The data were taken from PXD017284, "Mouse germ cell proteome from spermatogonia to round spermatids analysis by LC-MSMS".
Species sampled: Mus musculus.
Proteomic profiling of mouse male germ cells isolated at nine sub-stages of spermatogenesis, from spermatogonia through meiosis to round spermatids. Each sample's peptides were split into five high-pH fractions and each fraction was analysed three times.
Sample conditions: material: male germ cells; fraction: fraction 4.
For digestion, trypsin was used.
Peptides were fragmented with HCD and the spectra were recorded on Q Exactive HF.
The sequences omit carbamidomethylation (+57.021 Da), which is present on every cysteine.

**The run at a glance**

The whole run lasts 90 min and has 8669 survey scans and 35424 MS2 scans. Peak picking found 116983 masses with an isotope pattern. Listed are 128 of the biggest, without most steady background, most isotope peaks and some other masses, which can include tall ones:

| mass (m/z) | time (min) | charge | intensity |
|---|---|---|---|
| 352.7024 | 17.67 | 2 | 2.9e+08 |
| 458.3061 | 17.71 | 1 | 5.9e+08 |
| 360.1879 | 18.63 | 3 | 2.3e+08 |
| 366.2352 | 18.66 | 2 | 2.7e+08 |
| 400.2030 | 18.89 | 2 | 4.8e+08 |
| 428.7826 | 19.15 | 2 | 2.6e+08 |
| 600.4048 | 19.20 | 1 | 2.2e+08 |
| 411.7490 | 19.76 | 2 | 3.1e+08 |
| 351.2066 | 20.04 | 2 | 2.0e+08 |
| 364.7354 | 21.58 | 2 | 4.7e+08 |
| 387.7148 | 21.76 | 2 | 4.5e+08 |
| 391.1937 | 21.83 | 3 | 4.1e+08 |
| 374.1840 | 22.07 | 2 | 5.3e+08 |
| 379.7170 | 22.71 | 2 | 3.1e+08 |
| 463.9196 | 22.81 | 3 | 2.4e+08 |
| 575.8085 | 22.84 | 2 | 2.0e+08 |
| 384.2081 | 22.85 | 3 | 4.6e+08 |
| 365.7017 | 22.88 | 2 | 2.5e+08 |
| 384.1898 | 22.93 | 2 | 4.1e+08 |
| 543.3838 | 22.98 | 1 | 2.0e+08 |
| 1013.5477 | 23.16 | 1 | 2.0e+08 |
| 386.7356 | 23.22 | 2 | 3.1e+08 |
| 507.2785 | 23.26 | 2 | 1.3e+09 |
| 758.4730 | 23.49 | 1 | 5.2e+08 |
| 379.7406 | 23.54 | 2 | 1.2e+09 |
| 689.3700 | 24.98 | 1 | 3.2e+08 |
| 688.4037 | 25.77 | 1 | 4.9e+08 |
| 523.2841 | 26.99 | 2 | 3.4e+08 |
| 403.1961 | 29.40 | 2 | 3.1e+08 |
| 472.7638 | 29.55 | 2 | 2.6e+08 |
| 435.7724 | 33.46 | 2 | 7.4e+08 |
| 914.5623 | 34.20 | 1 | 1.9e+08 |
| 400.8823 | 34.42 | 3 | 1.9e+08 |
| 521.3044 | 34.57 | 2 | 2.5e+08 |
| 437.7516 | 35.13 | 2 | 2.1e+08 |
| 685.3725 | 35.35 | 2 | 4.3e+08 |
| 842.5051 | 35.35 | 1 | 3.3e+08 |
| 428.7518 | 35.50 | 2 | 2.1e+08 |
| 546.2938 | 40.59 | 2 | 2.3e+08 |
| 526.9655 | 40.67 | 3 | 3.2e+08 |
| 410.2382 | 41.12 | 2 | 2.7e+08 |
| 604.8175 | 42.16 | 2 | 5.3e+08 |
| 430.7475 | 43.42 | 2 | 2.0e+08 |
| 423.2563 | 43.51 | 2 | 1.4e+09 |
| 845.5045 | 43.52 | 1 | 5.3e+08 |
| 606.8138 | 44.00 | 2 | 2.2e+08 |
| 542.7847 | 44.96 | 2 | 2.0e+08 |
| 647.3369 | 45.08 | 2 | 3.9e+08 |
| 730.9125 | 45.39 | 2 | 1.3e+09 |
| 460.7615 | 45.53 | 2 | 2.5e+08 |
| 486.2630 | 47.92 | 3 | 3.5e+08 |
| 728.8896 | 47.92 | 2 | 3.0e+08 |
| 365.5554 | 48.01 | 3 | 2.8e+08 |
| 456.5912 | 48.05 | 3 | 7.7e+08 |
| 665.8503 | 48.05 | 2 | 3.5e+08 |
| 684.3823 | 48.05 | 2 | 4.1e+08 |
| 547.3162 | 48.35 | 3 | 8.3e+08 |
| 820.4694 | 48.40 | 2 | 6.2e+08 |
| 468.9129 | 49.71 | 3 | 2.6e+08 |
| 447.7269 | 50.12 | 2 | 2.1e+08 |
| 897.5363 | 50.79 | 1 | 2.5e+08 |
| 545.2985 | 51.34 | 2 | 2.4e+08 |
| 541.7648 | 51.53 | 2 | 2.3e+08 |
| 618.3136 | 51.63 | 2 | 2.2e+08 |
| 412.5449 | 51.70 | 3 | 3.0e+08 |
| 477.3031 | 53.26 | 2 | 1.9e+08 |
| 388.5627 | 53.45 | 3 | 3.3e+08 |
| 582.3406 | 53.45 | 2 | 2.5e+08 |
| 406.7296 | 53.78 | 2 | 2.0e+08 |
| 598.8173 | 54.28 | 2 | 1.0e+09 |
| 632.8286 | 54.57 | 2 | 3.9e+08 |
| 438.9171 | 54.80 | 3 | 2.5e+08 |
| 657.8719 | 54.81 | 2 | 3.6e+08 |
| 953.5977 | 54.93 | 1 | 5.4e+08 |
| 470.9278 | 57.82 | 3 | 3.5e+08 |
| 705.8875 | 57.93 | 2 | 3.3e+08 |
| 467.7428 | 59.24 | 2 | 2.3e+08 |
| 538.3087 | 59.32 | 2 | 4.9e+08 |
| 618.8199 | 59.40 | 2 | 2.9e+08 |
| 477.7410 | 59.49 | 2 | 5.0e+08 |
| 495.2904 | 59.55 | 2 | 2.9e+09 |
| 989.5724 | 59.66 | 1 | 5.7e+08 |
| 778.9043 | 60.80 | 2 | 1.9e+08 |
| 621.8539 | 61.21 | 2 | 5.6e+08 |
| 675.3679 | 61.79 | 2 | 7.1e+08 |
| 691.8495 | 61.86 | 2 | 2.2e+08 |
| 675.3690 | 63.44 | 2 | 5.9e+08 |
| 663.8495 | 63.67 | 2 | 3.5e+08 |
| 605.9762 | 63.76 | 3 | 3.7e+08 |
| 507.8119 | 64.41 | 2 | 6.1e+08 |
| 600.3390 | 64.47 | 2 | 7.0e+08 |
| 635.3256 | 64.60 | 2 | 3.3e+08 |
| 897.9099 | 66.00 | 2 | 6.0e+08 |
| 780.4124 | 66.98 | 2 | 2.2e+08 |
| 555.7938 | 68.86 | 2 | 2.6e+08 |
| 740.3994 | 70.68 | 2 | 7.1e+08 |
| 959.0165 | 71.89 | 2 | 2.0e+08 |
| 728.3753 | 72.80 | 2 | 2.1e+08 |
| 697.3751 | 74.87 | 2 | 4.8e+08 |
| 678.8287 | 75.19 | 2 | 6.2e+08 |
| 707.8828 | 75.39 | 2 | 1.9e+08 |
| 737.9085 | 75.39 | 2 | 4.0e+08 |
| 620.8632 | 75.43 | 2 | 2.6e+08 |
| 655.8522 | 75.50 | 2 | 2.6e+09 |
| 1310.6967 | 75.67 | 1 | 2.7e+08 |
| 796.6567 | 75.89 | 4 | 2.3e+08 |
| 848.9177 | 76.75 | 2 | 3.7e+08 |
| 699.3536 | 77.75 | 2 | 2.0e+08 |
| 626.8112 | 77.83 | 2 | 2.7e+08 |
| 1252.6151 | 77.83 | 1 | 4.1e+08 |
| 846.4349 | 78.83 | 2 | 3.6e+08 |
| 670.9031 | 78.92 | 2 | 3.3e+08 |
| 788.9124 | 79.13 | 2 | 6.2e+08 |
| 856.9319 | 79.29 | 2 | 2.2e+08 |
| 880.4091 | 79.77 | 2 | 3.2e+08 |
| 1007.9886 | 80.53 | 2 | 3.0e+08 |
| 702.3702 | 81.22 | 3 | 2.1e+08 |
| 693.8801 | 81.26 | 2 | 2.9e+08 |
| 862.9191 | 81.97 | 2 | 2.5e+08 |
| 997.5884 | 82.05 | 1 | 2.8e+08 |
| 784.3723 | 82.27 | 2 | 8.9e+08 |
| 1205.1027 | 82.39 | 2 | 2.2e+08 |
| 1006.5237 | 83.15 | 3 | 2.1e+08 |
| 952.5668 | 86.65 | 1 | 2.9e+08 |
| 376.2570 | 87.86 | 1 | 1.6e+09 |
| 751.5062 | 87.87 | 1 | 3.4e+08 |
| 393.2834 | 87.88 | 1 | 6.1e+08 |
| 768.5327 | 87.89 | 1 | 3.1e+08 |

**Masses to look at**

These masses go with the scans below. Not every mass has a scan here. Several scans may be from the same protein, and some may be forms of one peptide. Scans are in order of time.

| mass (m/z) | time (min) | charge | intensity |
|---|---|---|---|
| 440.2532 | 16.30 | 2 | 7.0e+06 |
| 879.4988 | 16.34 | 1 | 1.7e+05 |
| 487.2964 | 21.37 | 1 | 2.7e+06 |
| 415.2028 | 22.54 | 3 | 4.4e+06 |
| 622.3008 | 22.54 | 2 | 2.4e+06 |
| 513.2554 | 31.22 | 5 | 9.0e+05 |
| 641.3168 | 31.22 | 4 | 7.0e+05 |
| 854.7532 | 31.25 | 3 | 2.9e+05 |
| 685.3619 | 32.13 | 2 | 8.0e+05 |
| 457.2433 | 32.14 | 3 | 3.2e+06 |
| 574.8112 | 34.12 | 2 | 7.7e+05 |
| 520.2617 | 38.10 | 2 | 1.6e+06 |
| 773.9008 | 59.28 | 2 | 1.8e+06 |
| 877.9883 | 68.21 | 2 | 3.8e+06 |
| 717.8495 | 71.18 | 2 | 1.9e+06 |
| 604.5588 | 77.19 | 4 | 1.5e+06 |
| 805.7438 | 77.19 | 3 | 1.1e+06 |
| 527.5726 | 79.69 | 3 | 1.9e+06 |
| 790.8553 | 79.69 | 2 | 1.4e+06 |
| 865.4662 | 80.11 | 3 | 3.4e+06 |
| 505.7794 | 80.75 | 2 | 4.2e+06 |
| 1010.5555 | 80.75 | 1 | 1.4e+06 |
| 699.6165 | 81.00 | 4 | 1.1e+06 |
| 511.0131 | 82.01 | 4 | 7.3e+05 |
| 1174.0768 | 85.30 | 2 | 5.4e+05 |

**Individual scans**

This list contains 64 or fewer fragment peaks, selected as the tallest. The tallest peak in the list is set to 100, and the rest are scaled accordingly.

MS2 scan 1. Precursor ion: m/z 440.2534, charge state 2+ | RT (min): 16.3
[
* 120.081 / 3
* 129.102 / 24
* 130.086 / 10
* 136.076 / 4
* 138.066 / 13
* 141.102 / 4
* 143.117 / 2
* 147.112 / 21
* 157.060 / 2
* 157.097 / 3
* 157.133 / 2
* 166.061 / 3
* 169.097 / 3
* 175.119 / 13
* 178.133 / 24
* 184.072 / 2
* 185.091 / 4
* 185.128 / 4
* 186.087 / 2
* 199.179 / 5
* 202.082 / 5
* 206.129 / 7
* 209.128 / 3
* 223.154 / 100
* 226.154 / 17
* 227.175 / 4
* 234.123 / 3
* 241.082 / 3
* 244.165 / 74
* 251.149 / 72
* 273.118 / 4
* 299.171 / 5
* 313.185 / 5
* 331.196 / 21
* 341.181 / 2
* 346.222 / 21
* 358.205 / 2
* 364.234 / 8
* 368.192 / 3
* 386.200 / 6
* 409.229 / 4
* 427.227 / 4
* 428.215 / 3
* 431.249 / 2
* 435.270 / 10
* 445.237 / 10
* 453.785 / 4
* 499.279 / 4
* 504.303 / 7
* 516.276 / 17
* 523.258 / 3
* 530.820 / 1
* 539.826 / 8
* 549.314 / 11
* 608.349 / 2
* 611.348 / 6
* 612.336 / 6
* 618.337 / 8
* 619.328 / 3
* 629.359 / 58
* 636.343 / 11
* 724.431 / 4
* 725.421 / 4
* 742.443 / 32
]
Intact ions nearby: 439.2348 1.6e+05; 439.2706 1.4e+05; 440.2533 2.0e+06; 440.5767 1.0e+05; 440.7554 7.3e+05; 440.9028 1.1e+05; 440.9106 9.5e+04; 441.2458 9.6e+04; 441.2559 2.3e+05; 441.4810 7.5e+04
Ranking:
  HLLANSPK	near certain, 99%
Source protein: Ribonuclease 3 (Drosha, Q5HZJ0)
Fragment annotation:
y1-18 129.102
y1-17 130.086
y1 147.112
internal-SP-28 157.097
internal-LA-28 157.133
internal-NS-18 184.072
internal-SP 185.091
internal-LA 185.128
internal-AN 186.087
internal-LL-28 199.179
internal-NS 202.082
a2 223.154
y2-18 226.154
internal-LL 227.175
y2 244.165
b2 251.149
internal-ANS 273.118
internal-LAN 299.171
y3-18 313.185
y3 331.196
b3-18 346.222
b3 364.234
internal-LANS 386.200
y4-18 427.227
y4-17 428.215
parent-18^2+ 431.249
b4 435.270
y4 445.237
y5 516.276
b5 549.314
a6 608.349
y6-18 611.348
y6-17 612.336
b6-18 618.337
y6 629.359
b6 636.343
y7-18 724.431
y7-17 725.421
y7 742.443

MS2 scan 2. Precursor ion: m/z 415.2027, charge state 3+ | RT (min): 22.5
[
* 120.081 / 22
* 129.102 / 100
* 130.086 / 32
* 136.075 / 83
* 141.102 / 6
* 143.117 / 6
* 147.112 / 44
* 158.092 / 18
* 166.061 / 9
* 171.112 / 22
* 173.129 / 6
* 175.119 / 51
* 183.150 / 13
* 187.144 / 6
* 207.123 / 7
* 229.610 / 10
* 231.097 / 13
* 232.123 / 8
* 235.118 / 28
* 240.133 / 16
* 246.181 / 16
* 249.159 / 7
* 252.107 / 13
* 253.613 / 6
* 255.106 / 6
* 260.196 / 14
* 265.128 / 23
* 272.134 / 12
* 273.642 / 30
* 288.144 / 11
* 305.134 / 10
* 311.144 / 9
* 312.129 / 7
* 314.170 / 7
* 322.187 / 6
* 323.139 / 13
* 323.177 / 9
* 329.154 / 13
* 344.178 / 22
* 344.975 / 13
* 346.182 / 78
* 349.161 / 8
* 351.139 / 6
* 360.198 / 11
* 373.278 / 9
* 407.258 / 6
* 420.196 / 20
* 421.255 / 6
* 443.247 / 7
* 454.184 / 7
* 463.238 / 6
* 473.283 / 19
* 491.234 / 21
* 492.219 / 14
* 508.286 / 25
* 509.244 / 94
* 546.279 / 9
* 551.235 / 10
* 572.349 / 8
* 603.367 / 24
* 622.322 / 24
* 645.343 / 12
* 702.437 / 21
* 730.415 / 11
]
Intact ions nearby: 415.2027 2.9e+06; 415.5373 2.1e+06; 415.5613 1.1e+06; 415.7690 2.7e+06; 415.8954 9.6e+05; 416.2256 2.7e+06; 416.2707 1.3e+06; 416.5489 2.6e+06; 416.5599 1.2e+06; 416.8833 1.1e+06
Ranking:
  APHNAMLYGNR	near certain, 99%
Source protein: WD and tetratricopeptide repeats protein 1 (Wdtc1, Q80ZK9)
Fragment annotation:
Imm-Y 136.075
a2 141.102
y1-17 158.092
y1 175.119
y2-17 272.134
b3-18 288.144
y3-17 329.154
y3 346.182
internal-PHN 349.161
b4 420.196
internal-HNAM 454.184
a5 463.238
b5 491.234
y4-17 492.219
y4 509.244
internal-PHNAM 551.235
y5 622.322

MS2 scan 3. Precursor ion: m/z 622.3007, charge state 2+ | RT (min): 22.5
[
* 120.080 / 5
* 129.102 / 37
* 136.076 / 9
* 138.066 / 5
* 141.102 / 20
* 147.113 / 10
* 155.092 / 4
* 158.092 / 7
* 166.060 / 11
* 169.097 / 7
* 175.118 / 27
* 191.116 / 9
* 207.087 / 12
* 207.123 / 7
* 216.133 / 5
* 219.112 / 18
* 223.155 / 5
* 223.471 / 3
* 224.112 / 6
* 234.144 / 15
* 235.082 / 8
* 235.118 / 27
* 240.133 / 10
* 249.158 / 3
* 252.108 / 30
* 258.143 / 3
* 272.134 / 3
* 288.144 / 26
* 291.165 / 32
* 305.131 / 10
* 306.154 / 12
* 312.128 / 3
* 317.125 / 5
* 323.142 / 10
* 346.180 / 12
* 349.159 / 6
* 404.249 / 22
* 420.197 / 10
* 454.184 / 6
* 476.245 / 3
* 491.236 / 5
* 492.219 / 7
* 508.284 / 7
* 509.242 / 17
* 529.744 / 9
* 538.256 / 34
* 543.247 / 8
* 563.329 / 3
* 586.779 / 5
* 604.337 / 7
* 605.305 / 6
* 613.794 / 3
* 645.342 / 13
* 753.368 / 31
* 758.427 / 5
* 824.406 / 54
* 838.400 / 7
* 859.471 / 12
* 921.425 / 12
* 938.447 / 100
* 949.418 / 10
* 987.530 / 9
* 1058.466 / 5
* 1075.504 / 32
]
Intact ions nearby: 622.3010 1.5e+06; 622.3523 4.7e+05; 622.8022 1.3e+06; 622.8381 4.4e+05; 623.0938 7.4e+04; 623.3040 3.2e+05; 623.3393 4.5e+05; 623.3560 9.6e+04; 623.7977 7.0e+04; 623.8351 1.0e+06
The same neutral mass as scan 2, in a different charge state and at about the same time. Shared peaks include scan 2's b4, b5, y1, y3 and y4.
Ranking:
  APHNAMLYGNR	near certain, 99%
Source protein: WD and tetratricopeptide repeats protein 1 (Wdtc1, Q80ZK9)
Fragment annotation:
Imm-Y 136.076
a2 141.102
y1-17 158.092
b2 169.097
y1 175.118
internal-PH-28 207.123
internal-HN-28 224.112
internal-PH 235.118
internal-HN 252.108
y2-17 272.134
b3-18 288.144
b3 306.154
internal-NAM 317.125
internal-HNA 323.142
y3 346.180
internal-PHN 349.159
b4 420.197
internal-HNAM 454.184
b5 491.236
y4-17 492.219
y4 509.242
y9-17^2+ 529.744
y9^2+ 538.256
y10^2+ 586.779
y5-17 605.305
parent-17^2+ 613.794
y6 753.368
y7 824.406
y8-17 921.425
y8 938.447
y9 1075.504
Looks chimeric with: EKQTIHSVFR (2+, m/z 622.84): b2 258.143, y4 508.284, y5 645.342, y6 758.427, y7 859.471, y8 987.530

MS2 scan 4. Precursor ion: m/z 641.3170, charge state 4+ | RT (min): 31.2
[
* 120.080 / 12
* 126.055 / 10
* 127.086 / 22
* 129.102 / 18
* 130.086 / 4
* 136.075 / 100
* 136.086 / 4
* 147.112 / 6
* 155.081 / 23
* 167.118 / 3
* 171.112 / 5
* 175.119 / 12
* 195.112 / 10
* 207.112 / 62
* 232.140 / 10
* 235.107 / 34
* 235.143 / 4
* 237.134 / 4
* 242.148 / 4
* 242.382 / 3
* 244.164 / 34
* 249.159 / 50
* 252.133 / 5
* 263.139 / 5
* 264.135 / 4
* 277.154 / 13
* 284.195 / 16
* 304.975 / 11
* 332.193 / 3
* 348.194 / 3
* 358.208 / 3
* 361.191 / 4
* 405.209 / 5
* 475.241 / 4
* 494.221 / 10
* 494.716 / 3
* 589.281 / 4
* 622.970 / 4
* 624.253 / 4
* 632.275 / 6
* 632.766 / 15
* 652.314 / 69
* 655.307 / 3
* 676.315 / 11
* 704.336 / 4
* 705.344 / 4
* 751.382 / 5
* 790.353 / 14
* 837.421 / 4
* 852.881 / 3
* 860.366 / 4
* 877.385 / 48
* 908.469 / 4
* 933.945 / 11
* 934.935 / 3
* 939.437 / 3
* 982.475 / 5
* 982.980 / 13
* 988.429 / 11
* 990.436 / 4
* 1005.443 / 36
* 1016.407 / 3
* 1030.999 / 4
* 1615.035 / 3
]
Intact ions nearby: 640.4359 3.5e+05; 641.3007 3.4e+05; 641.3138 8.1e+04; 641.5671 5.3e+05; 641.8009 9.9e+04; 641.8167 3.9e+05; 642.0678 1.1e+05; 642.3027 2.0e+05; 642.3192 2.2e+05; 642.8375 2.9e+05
Ranking:
  AYLGPPPPPHQGPPMHHVPGHEGR	very likely, 90%
Source protein: Cleavage stimulation factor subunit 2 (Cstf2, Q8BIQ5)
Fragment annotation:
Imm-Y 136.075
y1 175.119
a2 207.112
y2 232.140
b2 235.107
internal-GPP 252.133
b3 348.194
b4 405.209
y17^3+ 622.970
y6 652.314
y13^2+ 704.336
y7 751.382
y17^2+ 933.945
y18^2+ 982.475
y19^2+ 1030.999
Looks chimeric with: YLQSNSNNWR (2+, m/z 641.30): b2 277.154, y3 475.241, y4 589.281, y5 676.315, y6 790.353, y7 877.385, y8 1005.443

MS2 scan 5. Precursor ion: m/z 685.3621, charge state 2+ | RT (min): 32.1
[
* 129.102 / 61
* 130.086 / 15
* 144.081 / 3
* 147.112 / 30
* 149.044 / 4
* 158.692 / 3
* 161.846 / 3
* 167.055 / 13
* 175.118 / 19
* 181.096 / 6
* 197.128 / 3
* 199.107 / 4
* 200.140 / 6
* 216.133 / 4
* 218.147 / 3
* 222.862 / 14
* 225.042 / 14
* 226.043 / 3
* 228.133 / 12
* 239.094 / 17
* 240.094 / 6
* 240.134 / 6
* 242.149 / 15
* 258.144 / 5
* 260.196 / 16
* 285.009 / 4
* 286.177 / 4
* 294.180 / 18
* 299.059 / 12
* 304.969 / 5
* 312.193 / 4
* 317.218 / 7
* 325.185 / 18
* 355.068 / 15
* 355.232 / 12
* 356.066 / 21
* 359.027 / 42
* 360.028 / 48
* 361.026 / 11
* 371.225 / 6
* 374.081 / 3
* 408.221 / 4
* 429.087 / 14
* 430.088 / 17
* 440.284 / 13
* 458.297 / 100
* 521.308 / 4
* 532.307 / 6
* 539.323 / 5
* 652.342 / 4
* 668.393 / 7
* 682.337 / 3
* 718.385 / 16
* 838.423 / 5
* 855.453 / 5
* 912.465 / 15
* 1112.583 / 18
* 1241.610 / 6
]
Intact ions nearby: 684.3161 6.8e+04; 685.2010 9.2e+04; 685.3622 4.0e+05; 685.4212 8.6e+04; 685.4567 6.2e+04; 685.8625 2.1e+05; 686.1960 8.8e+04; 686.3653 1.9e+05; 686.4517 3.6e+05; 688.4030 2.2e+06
Ranking:
  KESLGHWSQGLK	near certain, 99%
Source protein: Aprataxin (Aptx, Q7TQC5)
Fragment annotation:
y1-18 129.102
y1-17 130.086
y1 147.112
b2-18 240.134
b2 258.144
y2 260.196
y3 317.218
y5 532.307
b6 652.342
y6 718.385
b7 838.423
y7 855.453
y8 912.465
y10 1112.583

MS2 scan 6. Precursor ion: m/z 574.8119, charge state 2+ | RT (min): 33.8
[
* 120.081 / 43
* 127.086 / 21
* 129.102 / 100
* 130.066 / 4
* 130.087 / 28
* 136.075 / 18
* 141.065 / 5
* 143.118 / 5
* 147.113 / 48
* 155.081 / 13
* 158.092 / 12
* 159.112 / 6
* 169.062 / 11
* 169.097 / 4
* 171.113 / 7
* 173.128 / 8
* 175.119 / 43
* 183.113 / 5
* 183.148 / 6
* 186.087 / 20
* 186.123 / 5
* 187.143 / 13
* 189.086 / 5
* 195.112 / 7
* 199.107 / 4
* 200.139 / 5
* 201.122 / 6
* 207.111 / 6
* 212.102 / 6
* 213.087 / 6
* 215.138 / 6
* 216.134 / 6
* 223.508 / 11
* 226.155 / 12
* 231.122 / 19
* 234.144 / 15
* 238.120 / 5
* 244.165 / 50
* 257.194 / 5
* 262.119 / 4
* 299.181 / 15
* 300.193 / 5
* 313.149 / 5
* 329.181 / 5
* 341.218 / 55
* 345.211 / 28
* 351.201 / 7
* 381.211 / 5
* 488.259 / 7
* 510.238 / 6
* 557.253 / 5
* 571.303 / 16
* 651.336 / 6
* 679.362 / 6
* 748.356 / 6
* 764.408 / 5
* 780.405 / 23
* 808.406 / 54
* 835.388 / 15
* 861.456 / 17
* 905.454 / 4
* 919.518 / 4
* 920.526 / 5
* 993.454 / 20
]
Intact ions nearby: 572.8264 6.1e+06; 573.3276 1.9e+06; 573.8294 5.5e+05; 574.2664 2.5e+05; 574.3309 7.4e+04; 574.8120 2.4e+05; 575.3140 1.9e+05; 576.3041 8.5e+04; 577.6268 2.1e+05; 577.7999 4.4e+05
Ranking:
  AARPPWEPPK	near certain, 99%
Source protein: Ribonuclease 3 (Drosha, Q5HZJ0)
Fragment annotation:
y1-18 129.102
y1-17 130.087
y1 147.113
y2-18 226.155
y2 244.165
b3 299.181
y3 341.218
b6 679.362
b7 808.406
b8 905.454

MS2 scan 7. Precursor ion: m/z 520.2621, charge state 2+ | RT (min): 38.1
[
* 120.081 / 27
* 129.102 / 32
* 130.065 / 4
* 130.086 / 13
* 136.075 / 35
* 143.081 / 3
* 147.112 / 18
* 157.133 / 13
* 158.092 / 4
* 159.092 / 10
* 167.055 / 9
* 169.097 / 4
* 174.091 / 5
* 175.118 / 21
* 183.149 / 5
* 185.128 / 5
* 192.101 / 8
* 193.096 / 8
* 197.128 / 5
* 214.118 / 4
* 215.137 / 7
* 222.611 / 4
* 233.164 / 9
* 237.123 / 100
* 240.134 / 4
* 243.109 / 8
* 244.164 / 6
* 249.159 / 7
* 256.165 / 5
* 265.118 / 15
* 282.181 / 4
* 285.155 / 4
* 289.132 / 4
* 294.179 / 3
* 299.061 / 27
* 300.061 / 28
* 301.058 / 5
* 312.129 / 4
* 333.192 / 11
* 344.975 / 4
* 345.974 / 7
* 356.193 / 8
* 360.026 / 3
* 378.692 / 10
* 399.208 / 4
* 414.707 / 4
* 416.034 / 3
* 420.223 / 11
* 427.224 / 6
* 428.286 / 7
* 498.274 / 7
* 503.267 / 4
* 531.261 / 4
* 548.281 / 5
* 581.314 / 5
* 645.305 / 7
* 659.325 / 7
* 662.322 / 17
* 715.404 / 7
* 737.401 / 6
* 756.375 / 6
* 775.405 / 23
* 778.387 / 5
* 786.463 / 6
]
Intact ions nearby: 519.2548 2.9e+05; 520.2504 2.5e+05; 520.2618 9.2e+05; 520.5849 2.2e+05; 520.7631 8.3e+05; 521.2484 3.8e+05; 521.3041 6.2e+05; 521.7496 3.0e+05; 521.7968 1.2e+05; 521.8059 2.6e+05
Ranking:
  TYINQSWK	near certain, 99%
Source protein: Holliday junction recognition protein (Hjurp, Q6PG16)
Fragment annotation:
y1-18 129.102
y1-17 130.086
Imm-Y 136.075
y1 147.112
Imm-W 159.092
a2 237.123
internal-NQ 243.109
b2 265.118
y2 333.192
internal-INQ 356.193
y3 420.223
y4 548.281
y5 662.322
y6 775.405

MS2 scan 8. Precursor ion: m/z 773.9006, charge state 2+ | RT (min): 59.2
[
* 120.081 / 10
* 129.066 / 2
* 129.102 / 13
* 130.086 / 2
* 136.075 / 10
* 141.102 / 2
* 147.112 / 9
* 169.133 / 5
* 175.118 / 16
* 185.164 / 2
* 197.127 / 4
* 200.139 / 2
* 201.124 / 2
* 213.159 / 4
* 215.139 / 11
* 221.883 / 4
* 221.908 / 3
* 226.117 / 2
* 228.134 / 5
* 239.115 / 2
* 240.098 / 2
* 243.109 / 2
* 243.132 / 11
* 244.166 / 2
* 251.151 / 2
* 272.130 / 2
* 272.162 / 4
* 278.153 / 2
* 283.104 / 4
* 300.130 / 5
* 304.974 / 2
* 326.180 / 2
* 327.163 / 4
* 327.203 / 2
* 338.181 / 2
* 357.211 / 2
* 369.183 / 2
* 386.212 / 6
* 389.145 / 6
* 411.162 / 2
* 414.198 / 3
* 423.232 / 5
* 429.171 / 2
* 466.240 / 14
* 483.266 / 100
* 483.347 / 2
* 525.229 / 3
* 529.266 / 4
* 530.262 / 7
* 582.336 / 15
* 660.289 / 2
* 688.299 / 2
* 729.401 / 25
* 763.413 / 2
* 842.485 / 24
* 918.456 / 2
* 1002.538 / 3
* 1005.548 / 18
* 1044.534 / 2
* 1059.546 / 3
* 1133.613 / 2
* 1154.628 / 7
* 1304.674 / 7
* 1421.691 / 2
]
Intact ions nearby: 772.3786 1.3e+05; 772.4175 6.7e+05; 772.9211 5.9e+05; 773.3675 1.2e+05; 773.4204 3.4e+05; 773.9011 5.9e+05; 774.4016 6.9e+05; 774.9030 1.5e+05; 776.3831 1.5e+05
Ranking:
  LEGNQYLFVPPNR	near certain, 99%
Source protein: NAD-dependent protein deacetylase sirtuin-1 (Sirt1, Q923E4)
Fragment annotation:
Imm-F 120.081
Imm-Y 136.075
internal-VP-28 169.133
y1 175.118
internal-VP 197.127
a2 215.139
internal-NQ 243.109
b2 243.132
a3 272.162
internal-GNQ 300.130
y3-17 369.183
y3 386.212
b4 414.198
internal-EGNQ 429.171
y4-17 466.240
y4 483.266
b5-17 525.229
y5 582.336
b6-17 688.299
y6 729.401
y7 842.485
y8 1005.548
y9 1133.613
y11 1304.674

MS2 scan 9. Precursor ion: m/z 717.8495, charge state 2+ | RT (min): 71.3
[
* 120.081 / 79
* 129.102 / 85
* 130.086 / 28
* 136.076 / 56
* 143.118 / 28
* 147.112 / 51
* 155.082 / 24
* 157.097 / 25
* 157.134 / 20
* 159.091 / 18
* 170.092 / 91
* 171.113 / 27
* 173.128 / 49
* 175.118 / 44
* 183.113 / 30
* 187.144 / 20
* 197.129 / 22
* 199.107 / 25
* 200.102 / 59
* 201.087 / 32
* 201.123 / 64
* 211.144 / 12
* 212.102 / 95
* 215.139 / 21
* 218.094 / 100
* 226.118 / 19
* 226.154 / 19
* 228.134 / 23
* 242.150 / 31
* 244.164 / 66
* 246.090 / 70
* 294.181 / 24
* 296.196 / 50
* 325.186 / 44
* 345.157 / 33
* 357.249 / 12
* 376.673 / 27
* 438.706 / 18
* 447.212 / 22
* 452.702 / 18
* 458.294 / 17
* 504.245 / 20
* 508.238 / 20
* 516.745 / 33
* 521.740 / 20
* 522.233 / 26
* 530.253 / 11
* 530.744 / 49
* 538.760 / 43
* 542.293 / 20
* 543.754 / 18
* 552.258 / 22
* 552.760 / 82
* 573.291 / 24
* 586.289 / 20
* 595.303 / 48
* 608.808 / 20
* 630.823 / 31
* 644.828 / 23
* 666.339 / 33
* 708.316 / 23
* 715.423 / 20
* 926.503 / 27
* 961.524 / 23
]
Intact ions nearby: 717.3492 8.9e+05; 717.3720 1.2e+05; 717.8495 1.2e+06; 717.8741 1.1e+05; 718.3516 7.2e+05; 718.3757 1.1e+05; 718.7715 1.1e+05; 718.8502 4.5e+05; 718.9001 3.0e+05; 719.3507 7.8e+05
Ranking: not identified

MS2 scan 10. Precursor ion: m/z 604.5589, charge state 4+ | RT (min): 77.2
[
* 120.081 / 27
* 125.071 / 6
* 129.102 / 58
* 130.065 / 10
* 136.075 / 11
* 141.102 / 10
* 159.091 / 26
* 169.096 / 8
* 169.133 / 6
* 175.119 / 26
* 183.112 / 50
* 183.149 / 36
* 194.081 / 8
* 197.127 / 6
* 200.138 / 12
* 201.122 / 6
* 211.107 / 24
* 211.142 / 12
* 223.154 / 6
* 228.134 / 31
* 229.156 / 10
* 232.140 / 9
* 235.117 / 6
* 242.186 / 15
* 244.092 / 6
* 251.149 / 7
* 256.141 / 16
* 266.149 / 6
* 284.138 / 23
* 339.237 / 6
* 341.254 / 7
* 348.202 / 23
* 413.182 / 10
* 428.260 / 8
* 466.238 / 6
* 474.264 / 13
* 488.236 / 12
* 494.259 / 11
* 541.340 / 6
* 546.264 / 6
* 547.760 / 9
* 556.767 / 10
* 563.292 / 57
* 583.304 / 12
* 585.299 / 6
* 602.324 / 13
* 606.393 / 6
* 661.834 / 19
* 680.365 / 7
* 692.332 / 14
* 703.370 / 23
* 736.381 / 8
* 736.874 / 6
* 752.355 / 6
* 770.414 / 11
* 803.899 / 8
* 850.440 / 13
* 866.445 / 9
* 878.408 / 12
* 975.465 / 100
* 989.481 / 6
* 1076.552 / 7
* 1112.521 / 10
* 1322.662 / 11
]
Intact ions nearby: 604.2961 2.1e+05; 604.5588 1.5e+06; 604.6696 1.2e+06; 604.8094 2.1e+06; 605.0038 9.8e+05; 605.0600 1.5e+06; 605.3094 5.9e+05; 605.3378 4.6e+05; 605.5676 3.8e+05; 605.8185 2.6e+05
Ranking:
  LNPLKDEPWPLHPWEPGSFR	near certain, 99%
Source protein: Large ribosomal subunit protein uL3m (Mrpl3, Q99N95)
Fragment annotation:
Imm-F 120.081
Imm-W 159.091
y1 175.119
internal-PL-28 183.149
a2 200.138
b2-17 211.107
internal-PL 211.142
internal-LH-28 223.154
b2 228.134
internal-HP 235.117
internal-LK 242.186
internal-LH 251.149
internal-PW-28 256.141
internal-PW 284.138
internal-PLK 339.237
internal-PLH 348.202
internal-EPW 413.182
y4 466.238
y8^2+ 488.236
y5-17 546.264
y9-18^2+ 547.760
y9^2+ 556.767
y5 563.292
internal-PLKDE 583.304
y11^2+ 661.834
y6 692.332
y7 878.408
y8 975.465
y16^2+ 989.481
y9 1112.521
y11 1322.662

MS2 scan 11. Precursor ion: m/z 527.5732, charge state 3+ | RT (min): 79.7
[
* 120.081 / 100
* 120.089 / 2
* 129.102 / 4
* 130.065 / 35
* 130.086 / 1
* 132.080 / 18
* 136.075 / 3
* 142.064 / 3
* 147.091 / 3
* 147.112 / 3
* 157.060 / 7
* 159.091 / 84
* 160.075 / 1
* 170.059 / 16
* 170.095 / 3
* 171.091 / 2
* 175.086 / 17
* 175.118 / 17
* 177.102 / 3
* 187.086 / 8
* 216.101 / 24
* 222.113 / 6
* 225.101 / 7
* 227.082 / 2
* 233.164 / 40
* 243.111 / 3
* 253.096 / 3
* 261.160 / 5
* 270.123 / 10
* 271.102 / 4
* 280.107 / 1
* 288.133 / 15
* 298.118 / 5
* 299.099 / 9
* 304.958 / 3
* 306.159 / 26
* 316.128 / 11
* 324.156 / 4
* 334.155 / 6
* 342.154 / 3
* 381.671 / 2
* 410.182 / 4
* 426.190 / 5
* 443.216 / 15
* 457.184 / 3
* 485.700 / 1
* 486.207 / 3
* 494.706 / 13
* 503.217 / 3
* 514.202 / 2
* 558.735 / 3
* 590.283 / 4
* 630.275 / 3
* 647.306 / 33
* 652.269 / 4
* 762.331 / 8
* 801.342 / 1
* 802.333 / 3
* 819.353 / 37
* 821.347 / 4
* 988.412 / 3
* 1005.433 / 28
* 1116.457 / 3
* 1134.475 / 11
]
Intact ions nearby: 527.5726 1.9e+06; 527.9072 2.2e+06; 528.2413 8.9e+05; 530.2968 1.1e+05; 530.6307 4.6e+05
Ranking:
  LFWEWGDGFHMR	near certain, 99%
Source protein: Cap-specific mRNA (nucleoside-2'-O-)-methyltransferase 1 (Cmtr1, Q9DBC3)
Fragment annotation:
Imm-F 120.081
Imm-W 159.091
y1 175.118
y3^2+ 222.113
a2 233.164
b2 261.160
internal-WE-28 288.133
internal-WE-18 298.118
y2 306.159
internal-WE 316.128
y5^2+ 324.156
internal-FW 334.155
internal-GFH 342.154
y6^2+ 381.671
y7^2+ 410.182
y3-17 426.190
y3 443.216
internal-DGFH 457.184
y8-17^2+ 494.706
y8^2+ 503.217
y9-18^2+ 558.735
y4 590.283
y5-17 630.275
y5 647.306
y10-17^2+ 652.269
y6 762.331
y7-18 801.342
y7-17 802.333
y7 819.353
y8-17 988.412
y8 1005.433
y9-18 1116.457
y9 1134.475

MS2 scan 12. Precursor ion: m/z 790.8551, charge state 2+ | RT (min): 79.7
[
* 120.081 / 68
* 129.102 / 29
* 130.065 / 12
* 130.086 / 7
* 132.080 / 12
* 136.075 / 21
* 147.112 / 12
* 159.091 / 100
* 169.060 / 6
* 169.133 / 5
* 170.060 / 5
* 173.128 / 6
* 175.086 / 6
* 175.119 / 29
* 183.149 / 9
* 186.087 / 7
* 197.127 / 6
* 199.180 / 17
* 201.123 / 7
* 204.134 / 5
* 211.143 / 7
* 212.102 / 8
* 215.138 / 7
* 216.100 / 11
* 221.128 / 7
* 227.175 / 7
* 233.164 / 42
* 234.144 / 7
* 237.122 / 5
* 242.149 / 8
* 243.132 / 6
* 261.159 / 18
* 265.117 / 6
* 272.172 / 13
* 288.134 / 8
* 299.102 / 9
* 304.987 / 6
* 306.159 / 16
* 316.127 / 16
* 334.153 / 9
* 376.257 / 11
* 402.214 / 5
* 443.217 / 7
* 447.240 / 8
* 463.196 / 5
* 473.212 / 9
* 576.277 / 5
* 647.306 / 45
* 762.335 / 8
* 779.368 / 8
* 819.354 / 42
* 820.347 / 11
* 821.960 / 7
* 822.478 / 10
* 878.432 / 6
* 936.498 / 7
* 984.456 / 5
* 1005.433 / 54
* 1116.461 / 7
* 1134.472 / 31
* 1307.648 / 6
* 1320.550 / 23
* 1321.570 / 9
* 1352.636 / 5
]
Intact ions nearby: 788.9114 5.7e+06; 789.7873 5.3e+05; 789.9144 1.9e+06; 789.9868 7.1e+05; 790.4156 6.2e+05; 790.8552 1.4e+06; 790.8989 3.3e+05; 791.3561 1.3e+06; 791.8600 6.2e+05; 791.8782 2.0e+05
The same neutral mass as scan 11, at another charge and at about the same time. Recurring here: that scan's y1, y2, y3, y5, y6, y7, y8 and y9.
Ranking:
  LFWEWGDGFHMR	near certain, 99%
Source protein: Cap-specific mRNA (nucleoside-2'-O-)-methyltransferase 1 (Cmtr1, Q9DBC3)
Fragment annotation:
Imm-F 120.081
Imm-W 159.091
y1 175.119
a2 233.164
b2 261.159
internal-WE-28 288.134
y2 306.159
internal-WE 316.127
internal-FW 334.153
y3 443.217
b3 447.240
internal-FWE 463.196
b4 576.277
y5 647.306
y6 762.335
y7 819.354
y8 1005.433
y9-18 1116.461
y9 1134.472
y10 1320.550

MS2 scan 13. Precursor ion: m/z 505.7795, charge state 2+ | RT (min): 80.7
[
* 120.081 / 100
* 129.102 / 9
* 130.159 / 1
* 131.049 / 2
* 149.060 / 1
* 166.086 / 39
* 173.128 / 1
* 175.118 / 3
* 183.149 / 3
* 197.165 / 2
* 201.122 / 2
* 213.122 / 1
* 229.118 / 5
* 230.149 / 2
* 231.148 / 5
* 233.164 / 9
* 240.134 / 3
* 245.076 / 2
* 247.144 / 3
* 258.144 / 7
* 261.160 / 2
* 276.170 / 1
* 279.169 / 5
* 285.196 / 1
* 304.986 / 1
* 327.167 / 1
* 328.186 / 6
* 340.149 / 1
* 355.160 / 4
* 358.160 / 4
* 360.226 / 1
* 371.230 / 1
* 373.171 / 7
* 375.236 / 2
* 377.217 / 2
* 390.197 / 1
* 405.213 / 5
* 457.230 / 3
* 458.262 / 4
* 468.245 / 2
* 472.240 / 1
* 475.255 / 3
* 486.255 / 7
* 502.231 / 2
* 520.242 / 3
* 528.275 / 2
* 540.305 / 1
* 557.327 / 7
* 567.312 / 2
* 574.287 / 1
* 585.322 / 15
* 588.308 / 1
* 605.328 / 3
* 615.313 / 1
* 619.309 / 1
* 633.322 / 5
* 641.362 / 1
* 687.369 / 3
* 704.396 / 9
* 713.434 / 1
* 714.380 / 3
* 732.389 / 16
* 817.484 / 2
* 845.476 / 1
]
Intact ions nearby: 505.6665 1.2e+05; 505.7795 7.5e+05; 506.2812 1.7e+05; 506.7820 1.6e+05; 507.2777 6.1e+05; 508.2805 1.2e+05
Ranking:
  KEDLVFIF	near certain, 99%
Source protein: Cofilin-1 (Cfl1, P18760) (or a close relative)
Fragment annotation:
Imm-F 120.081
y1 166.086
internal-DL-28 201.122
internal-DL 229.118
a2 230.149
b2-18 240.134
internal-ED 245.076
internal-VF 247.144
b2 258.144
y2-18 261.160
y2 279.169
internal-DLV 328.186
internal-EDL-18 340.149
b3-18 355.160
internal-EDL 358.160
internal-LVF 360.226
b3 373.171
internal-EDLV 457.230
a4 458.262
b4-18 468.245
internal-DLVF 475.255
b4 486.255
a5 557.327
b5-18 567.312
b5 585.322
a6 704.396
b6-18 714.380
b6 732.389
a7 817.484
b7 845.476

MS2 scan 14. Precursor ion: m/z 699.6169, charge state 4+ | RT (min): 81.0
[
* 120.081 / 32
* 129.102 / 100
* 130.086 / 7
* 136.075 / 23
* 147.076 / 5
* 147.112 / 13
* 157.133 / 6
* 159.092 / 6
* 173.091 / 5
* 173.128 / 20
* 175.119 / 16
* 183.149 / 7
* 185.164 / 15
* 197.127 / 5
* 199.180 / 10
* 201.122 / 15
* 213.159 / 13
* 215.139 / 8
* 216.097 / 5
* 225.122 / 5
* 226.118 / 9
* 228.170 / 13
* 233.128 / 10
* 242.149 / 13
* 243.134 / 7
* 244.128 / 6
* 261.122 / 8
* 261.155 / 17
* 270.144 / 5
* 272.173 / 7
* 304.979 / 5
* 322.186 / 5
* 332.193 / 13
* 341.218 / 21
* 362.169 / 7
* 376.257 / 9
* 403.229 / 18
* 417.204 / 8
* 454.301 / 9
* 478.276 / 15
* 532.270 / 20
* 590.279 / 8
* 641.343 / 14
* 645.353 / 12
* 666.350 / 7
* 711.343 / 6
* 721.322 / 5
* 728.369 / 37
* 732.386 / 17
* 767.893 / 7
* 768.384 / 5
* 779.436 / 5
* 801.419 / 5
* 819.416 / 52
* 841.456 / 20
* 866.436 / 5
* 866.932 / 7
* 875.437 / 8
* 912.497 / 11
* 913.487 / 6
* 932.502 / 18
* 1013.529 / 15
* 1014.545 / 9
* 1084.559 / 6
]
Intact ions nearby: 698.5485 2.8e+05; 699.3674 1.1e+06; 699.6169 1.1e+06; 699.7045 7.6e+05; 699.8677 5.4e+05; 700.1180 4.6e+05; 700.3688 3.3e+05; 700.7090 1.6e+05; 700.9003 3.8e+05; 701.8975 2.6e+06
Ranking:
  VKPYTVEMSKEELQSLISSLEAANK isolated at M+1	near certain, 99%
Source protein: COMM domain-containing protein 8 (Commd8, Q9CZG3)
Fragment annotation:
y1-18 129.102
y1-17 130.086
Imm-Y 136.075
y1 147.112
b2 228.170
y2-17 244.128
y2 261.155
y3 332.193
internal-PYT 362.169
y4 403.229
y5 532.270
internal-PYTVE 590.279
y6 645.353
b12^2+ 711.343
internal-PYTVEM 721.322
y7 732.386
b13^2+ 767.893
y8 819.416
b15-18^2+ 866.436
b15-17^2+ 866.932
b15^2+ 875.437
y9 932.502

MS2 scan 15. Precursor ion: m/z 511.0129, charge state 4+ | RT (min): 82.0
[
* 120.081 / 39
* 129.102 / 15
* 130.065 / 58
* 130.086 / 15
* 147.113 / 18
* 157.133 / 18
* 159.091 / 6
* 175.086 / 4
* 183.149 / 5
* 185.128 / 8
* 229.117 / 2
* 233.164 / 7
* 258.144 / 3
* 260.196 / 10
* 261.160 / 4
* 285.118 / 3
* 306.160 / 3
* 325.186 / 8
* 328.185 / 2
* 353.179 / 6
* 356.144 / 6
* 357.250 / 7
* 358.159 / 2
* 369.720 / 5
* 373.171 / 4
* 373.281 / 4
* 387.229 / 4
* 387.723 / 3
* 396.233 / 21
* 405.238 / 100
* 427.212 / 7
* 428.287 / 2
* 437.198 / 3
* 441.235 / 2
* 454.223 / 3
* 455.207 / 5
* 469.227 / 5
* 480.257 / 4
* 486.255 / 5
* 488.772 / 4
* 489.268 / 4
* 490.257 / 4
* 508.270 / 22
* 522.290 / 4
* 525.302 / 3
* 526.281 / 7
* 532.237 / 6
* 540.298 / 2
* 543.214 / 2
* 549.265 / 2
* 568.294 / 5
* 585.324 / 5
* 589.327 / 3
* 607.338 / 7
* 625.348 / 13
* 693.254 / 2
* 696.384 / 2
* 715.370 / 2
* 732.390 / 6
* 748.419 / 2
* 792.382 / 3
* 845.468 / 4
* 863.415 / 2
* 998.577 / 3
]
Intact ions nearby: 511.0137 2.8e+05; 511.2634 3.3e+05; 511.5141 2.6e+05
Compared with scan 13, this peptide measures about 1030.48 Da heavier. The peaks in common include that scan's b2, b3, b4, b5, b6 and b7.
Ranking:
  KEDLVFIFWAPENAPLK, carrying an aluminium ion in place of three protons (+23.958 Da) at an undetermined site	very likely, 90%
Source protein: Cofilin-1 (Cfl1, P18760)
Fragment annotation:
Imm-F 120.081
y1-18 129.102
y1-17 130.086
y1 147.113
Imm-W 159.091
b2 258.144
y2 260.196
internal-DLV 328.185
b3-17 356.144
y3 357.250
internal-EDL 358.159
b3 373.171
y4 428.287
b4-17 469.227
b4 486.255
y5-17 525.302
b5-17 568.294
b5 585.324
b6-17 715.370
b6 732.390
y7 792.382
b7 845.468
y8 863.415

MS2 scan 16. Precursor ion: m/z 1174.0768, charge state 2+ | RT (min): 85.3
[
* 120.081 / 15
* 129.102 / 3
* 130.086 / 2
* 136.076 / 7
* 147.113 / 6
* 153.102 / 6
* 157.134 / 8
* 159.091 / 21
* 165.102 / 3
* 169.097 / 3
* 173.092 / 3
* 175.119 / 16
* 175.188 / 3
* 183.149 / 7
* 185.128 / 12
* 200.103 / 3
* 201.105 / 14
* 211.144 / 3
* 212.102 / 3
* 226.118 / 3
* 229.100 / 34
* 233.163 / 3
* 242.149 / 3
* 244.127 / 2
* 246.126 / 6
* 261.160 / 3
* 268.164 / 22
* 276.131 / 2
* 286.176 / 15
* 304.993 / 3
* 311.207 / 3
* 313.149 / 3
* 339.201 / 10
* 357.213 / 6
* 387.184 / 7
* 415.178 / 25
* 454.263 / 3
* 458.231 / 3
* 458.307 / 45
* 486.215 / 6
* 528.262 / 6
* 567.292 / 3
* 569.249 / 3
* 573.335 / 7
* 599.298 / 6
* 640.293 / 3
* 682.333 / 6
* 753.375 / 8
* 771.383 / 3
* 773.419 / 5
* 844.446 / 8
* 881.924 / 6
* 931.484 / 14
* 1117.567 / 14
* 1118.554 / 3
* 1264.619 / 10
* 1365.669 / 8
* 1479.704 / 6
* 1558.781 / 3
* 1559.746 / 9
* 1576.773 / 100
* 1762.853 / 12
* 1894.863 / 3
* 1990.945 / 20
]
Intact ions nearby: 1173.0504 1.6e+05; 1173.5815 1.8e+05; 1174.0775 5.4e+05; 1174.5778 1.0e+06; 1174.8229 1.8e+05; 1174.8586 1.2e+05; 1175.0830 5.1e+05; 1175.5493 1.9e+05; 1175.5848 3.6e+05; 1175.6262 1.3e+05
Ranking:
  IATAPMWPNTFWSAAEDGLIR	near certain, 99%
Source protein: WD and tetratricopeptide repeats protein 1 (Wdtc1, Q80ZK9)
Fragment annotation:
Imm-F 120.081
a2 157.134
Imm-W 159.091
internal-AP 169.097
internal-AT 173.092
y1 175.119
b2 185.128
internal-PM-28 201.105
internal-PN 212.102
internal-ATA-18 226.118
internal-PM 229.100
internal-ATA 244.127
b3-18 268.164
b3 286.176
internal-PNT 313.149
b4-18 339.201
b4 357.213
internal-PMW 415.178
b5 454.263
y4 458.307
internal-APMW 486.215
b6-18 567.292
y5 573.335
b7-18 753.375
b7 771.383
y7 773.419
y8 844.446
y15^2+ 881.924
y9 931.484
y10 1117.567
y11 1264.619
y12 1365.669
y13 1479.704
y14-18 1558.781
y14-17 1559.746
y14 1576.773
y15 1762.853
y17 1990.945

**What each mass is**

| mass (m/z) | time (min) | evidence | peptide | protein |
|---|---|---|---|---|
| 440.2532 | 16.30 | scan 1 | HLLANSPK | Drosha |
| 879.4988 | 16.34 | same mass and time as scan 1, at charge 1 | HLLANSPK | Drosha |
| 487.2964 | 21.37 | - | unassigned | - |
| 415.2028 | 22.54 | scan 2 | APHNAMLYGNR | Wdtc1 |
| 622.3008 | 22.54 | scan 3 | APHNAMLYGNR | Wdtc1 |
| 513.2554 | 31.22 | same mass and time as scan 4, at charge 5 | AYLGPPPPPHQGPPMHHVPGHEGR | Cstf2 |
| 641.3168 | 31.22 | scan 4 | AYLGPPPPPHQGPPMHHVPGHEGR | Cstf2 |
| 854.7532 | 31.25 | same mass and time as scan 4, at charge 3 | AYLGPPPPPHQGPPMHHVPGHEGR | Cstf2 |
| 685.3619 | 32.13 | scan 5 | KESLGHWSQGLK | Aptx |
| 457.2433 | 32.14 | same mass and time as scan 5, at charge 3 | KESLGHWSQGLK | Aptx |
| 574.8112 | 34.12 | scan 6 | AARPPWEPPK | Drosha |
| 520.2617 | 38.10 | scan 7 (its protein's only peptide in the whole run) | TYINQSWK | Hjurp (rests on one peptide) |
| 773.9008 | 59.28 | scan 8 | LEGNQYLFVPPNR | Sirt1 |
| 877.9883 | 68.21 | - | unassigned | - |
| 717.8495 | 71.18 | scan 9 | unassigned | - |
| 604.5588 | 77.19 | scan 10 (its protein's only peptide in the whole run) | LNPLKDEPWPLHPWEPGSFR | Mrpl3 (rests on one peptide) |
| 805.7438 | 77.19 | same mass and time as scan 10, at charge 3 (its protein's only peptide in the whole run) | LNPLKDEPWPLHPWEPGSFR | Mrpl3 (rests on one peptide) |
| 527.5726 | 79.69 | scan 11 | LFWEWGDGFHMR | Cmtr1 |
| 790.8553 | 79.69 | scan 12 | LFWEWGDGFHMR | Cmtr1 |
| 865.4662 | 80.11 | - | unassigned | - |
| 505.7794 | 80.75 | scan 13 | KEDLVFIF | Cfl1 (or a close relative) |
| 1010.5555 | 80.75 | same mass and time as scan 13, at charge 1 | KEDLVFIF | Cfl1 (or a close relative) |
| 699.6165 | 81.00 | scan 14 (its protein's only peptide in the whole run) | VKPYTVEMSKEELQSLISSLEAANK isolated at M+1 | Commd8 (rests on one peptide) |
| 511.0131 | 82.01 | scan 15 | KEDLVFIFWAPENAPLK plus an aluminium ion in place of three protons (+23.958 Da), site not determined | Cfl1 |
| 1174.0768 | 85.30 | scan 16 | IATAPMWPNTFWSAAEDGLIR | Wdtc1 |

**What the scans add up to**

- Scans 1 and 6: 2 peptides of Ribonuclease 3 (Drosha, Q5HZJ0). These scans cover residues 460-469 and 801-808 of its 1373 residues.
- Scans 2, 3 and 16: 2 peptides of WD and tetratricopeptide repeats protein 1 (Wdtc1, Q80ZK9). These scans cover residues 140-160 and 391-401 of its 677 residues.
- Scans 13 and 15: 2 peptides of Cofilin-1 (Cfl1, P18760). These scans cover residues 96-112 of its 166 residues. 1 of the peptides could also come from a close relative.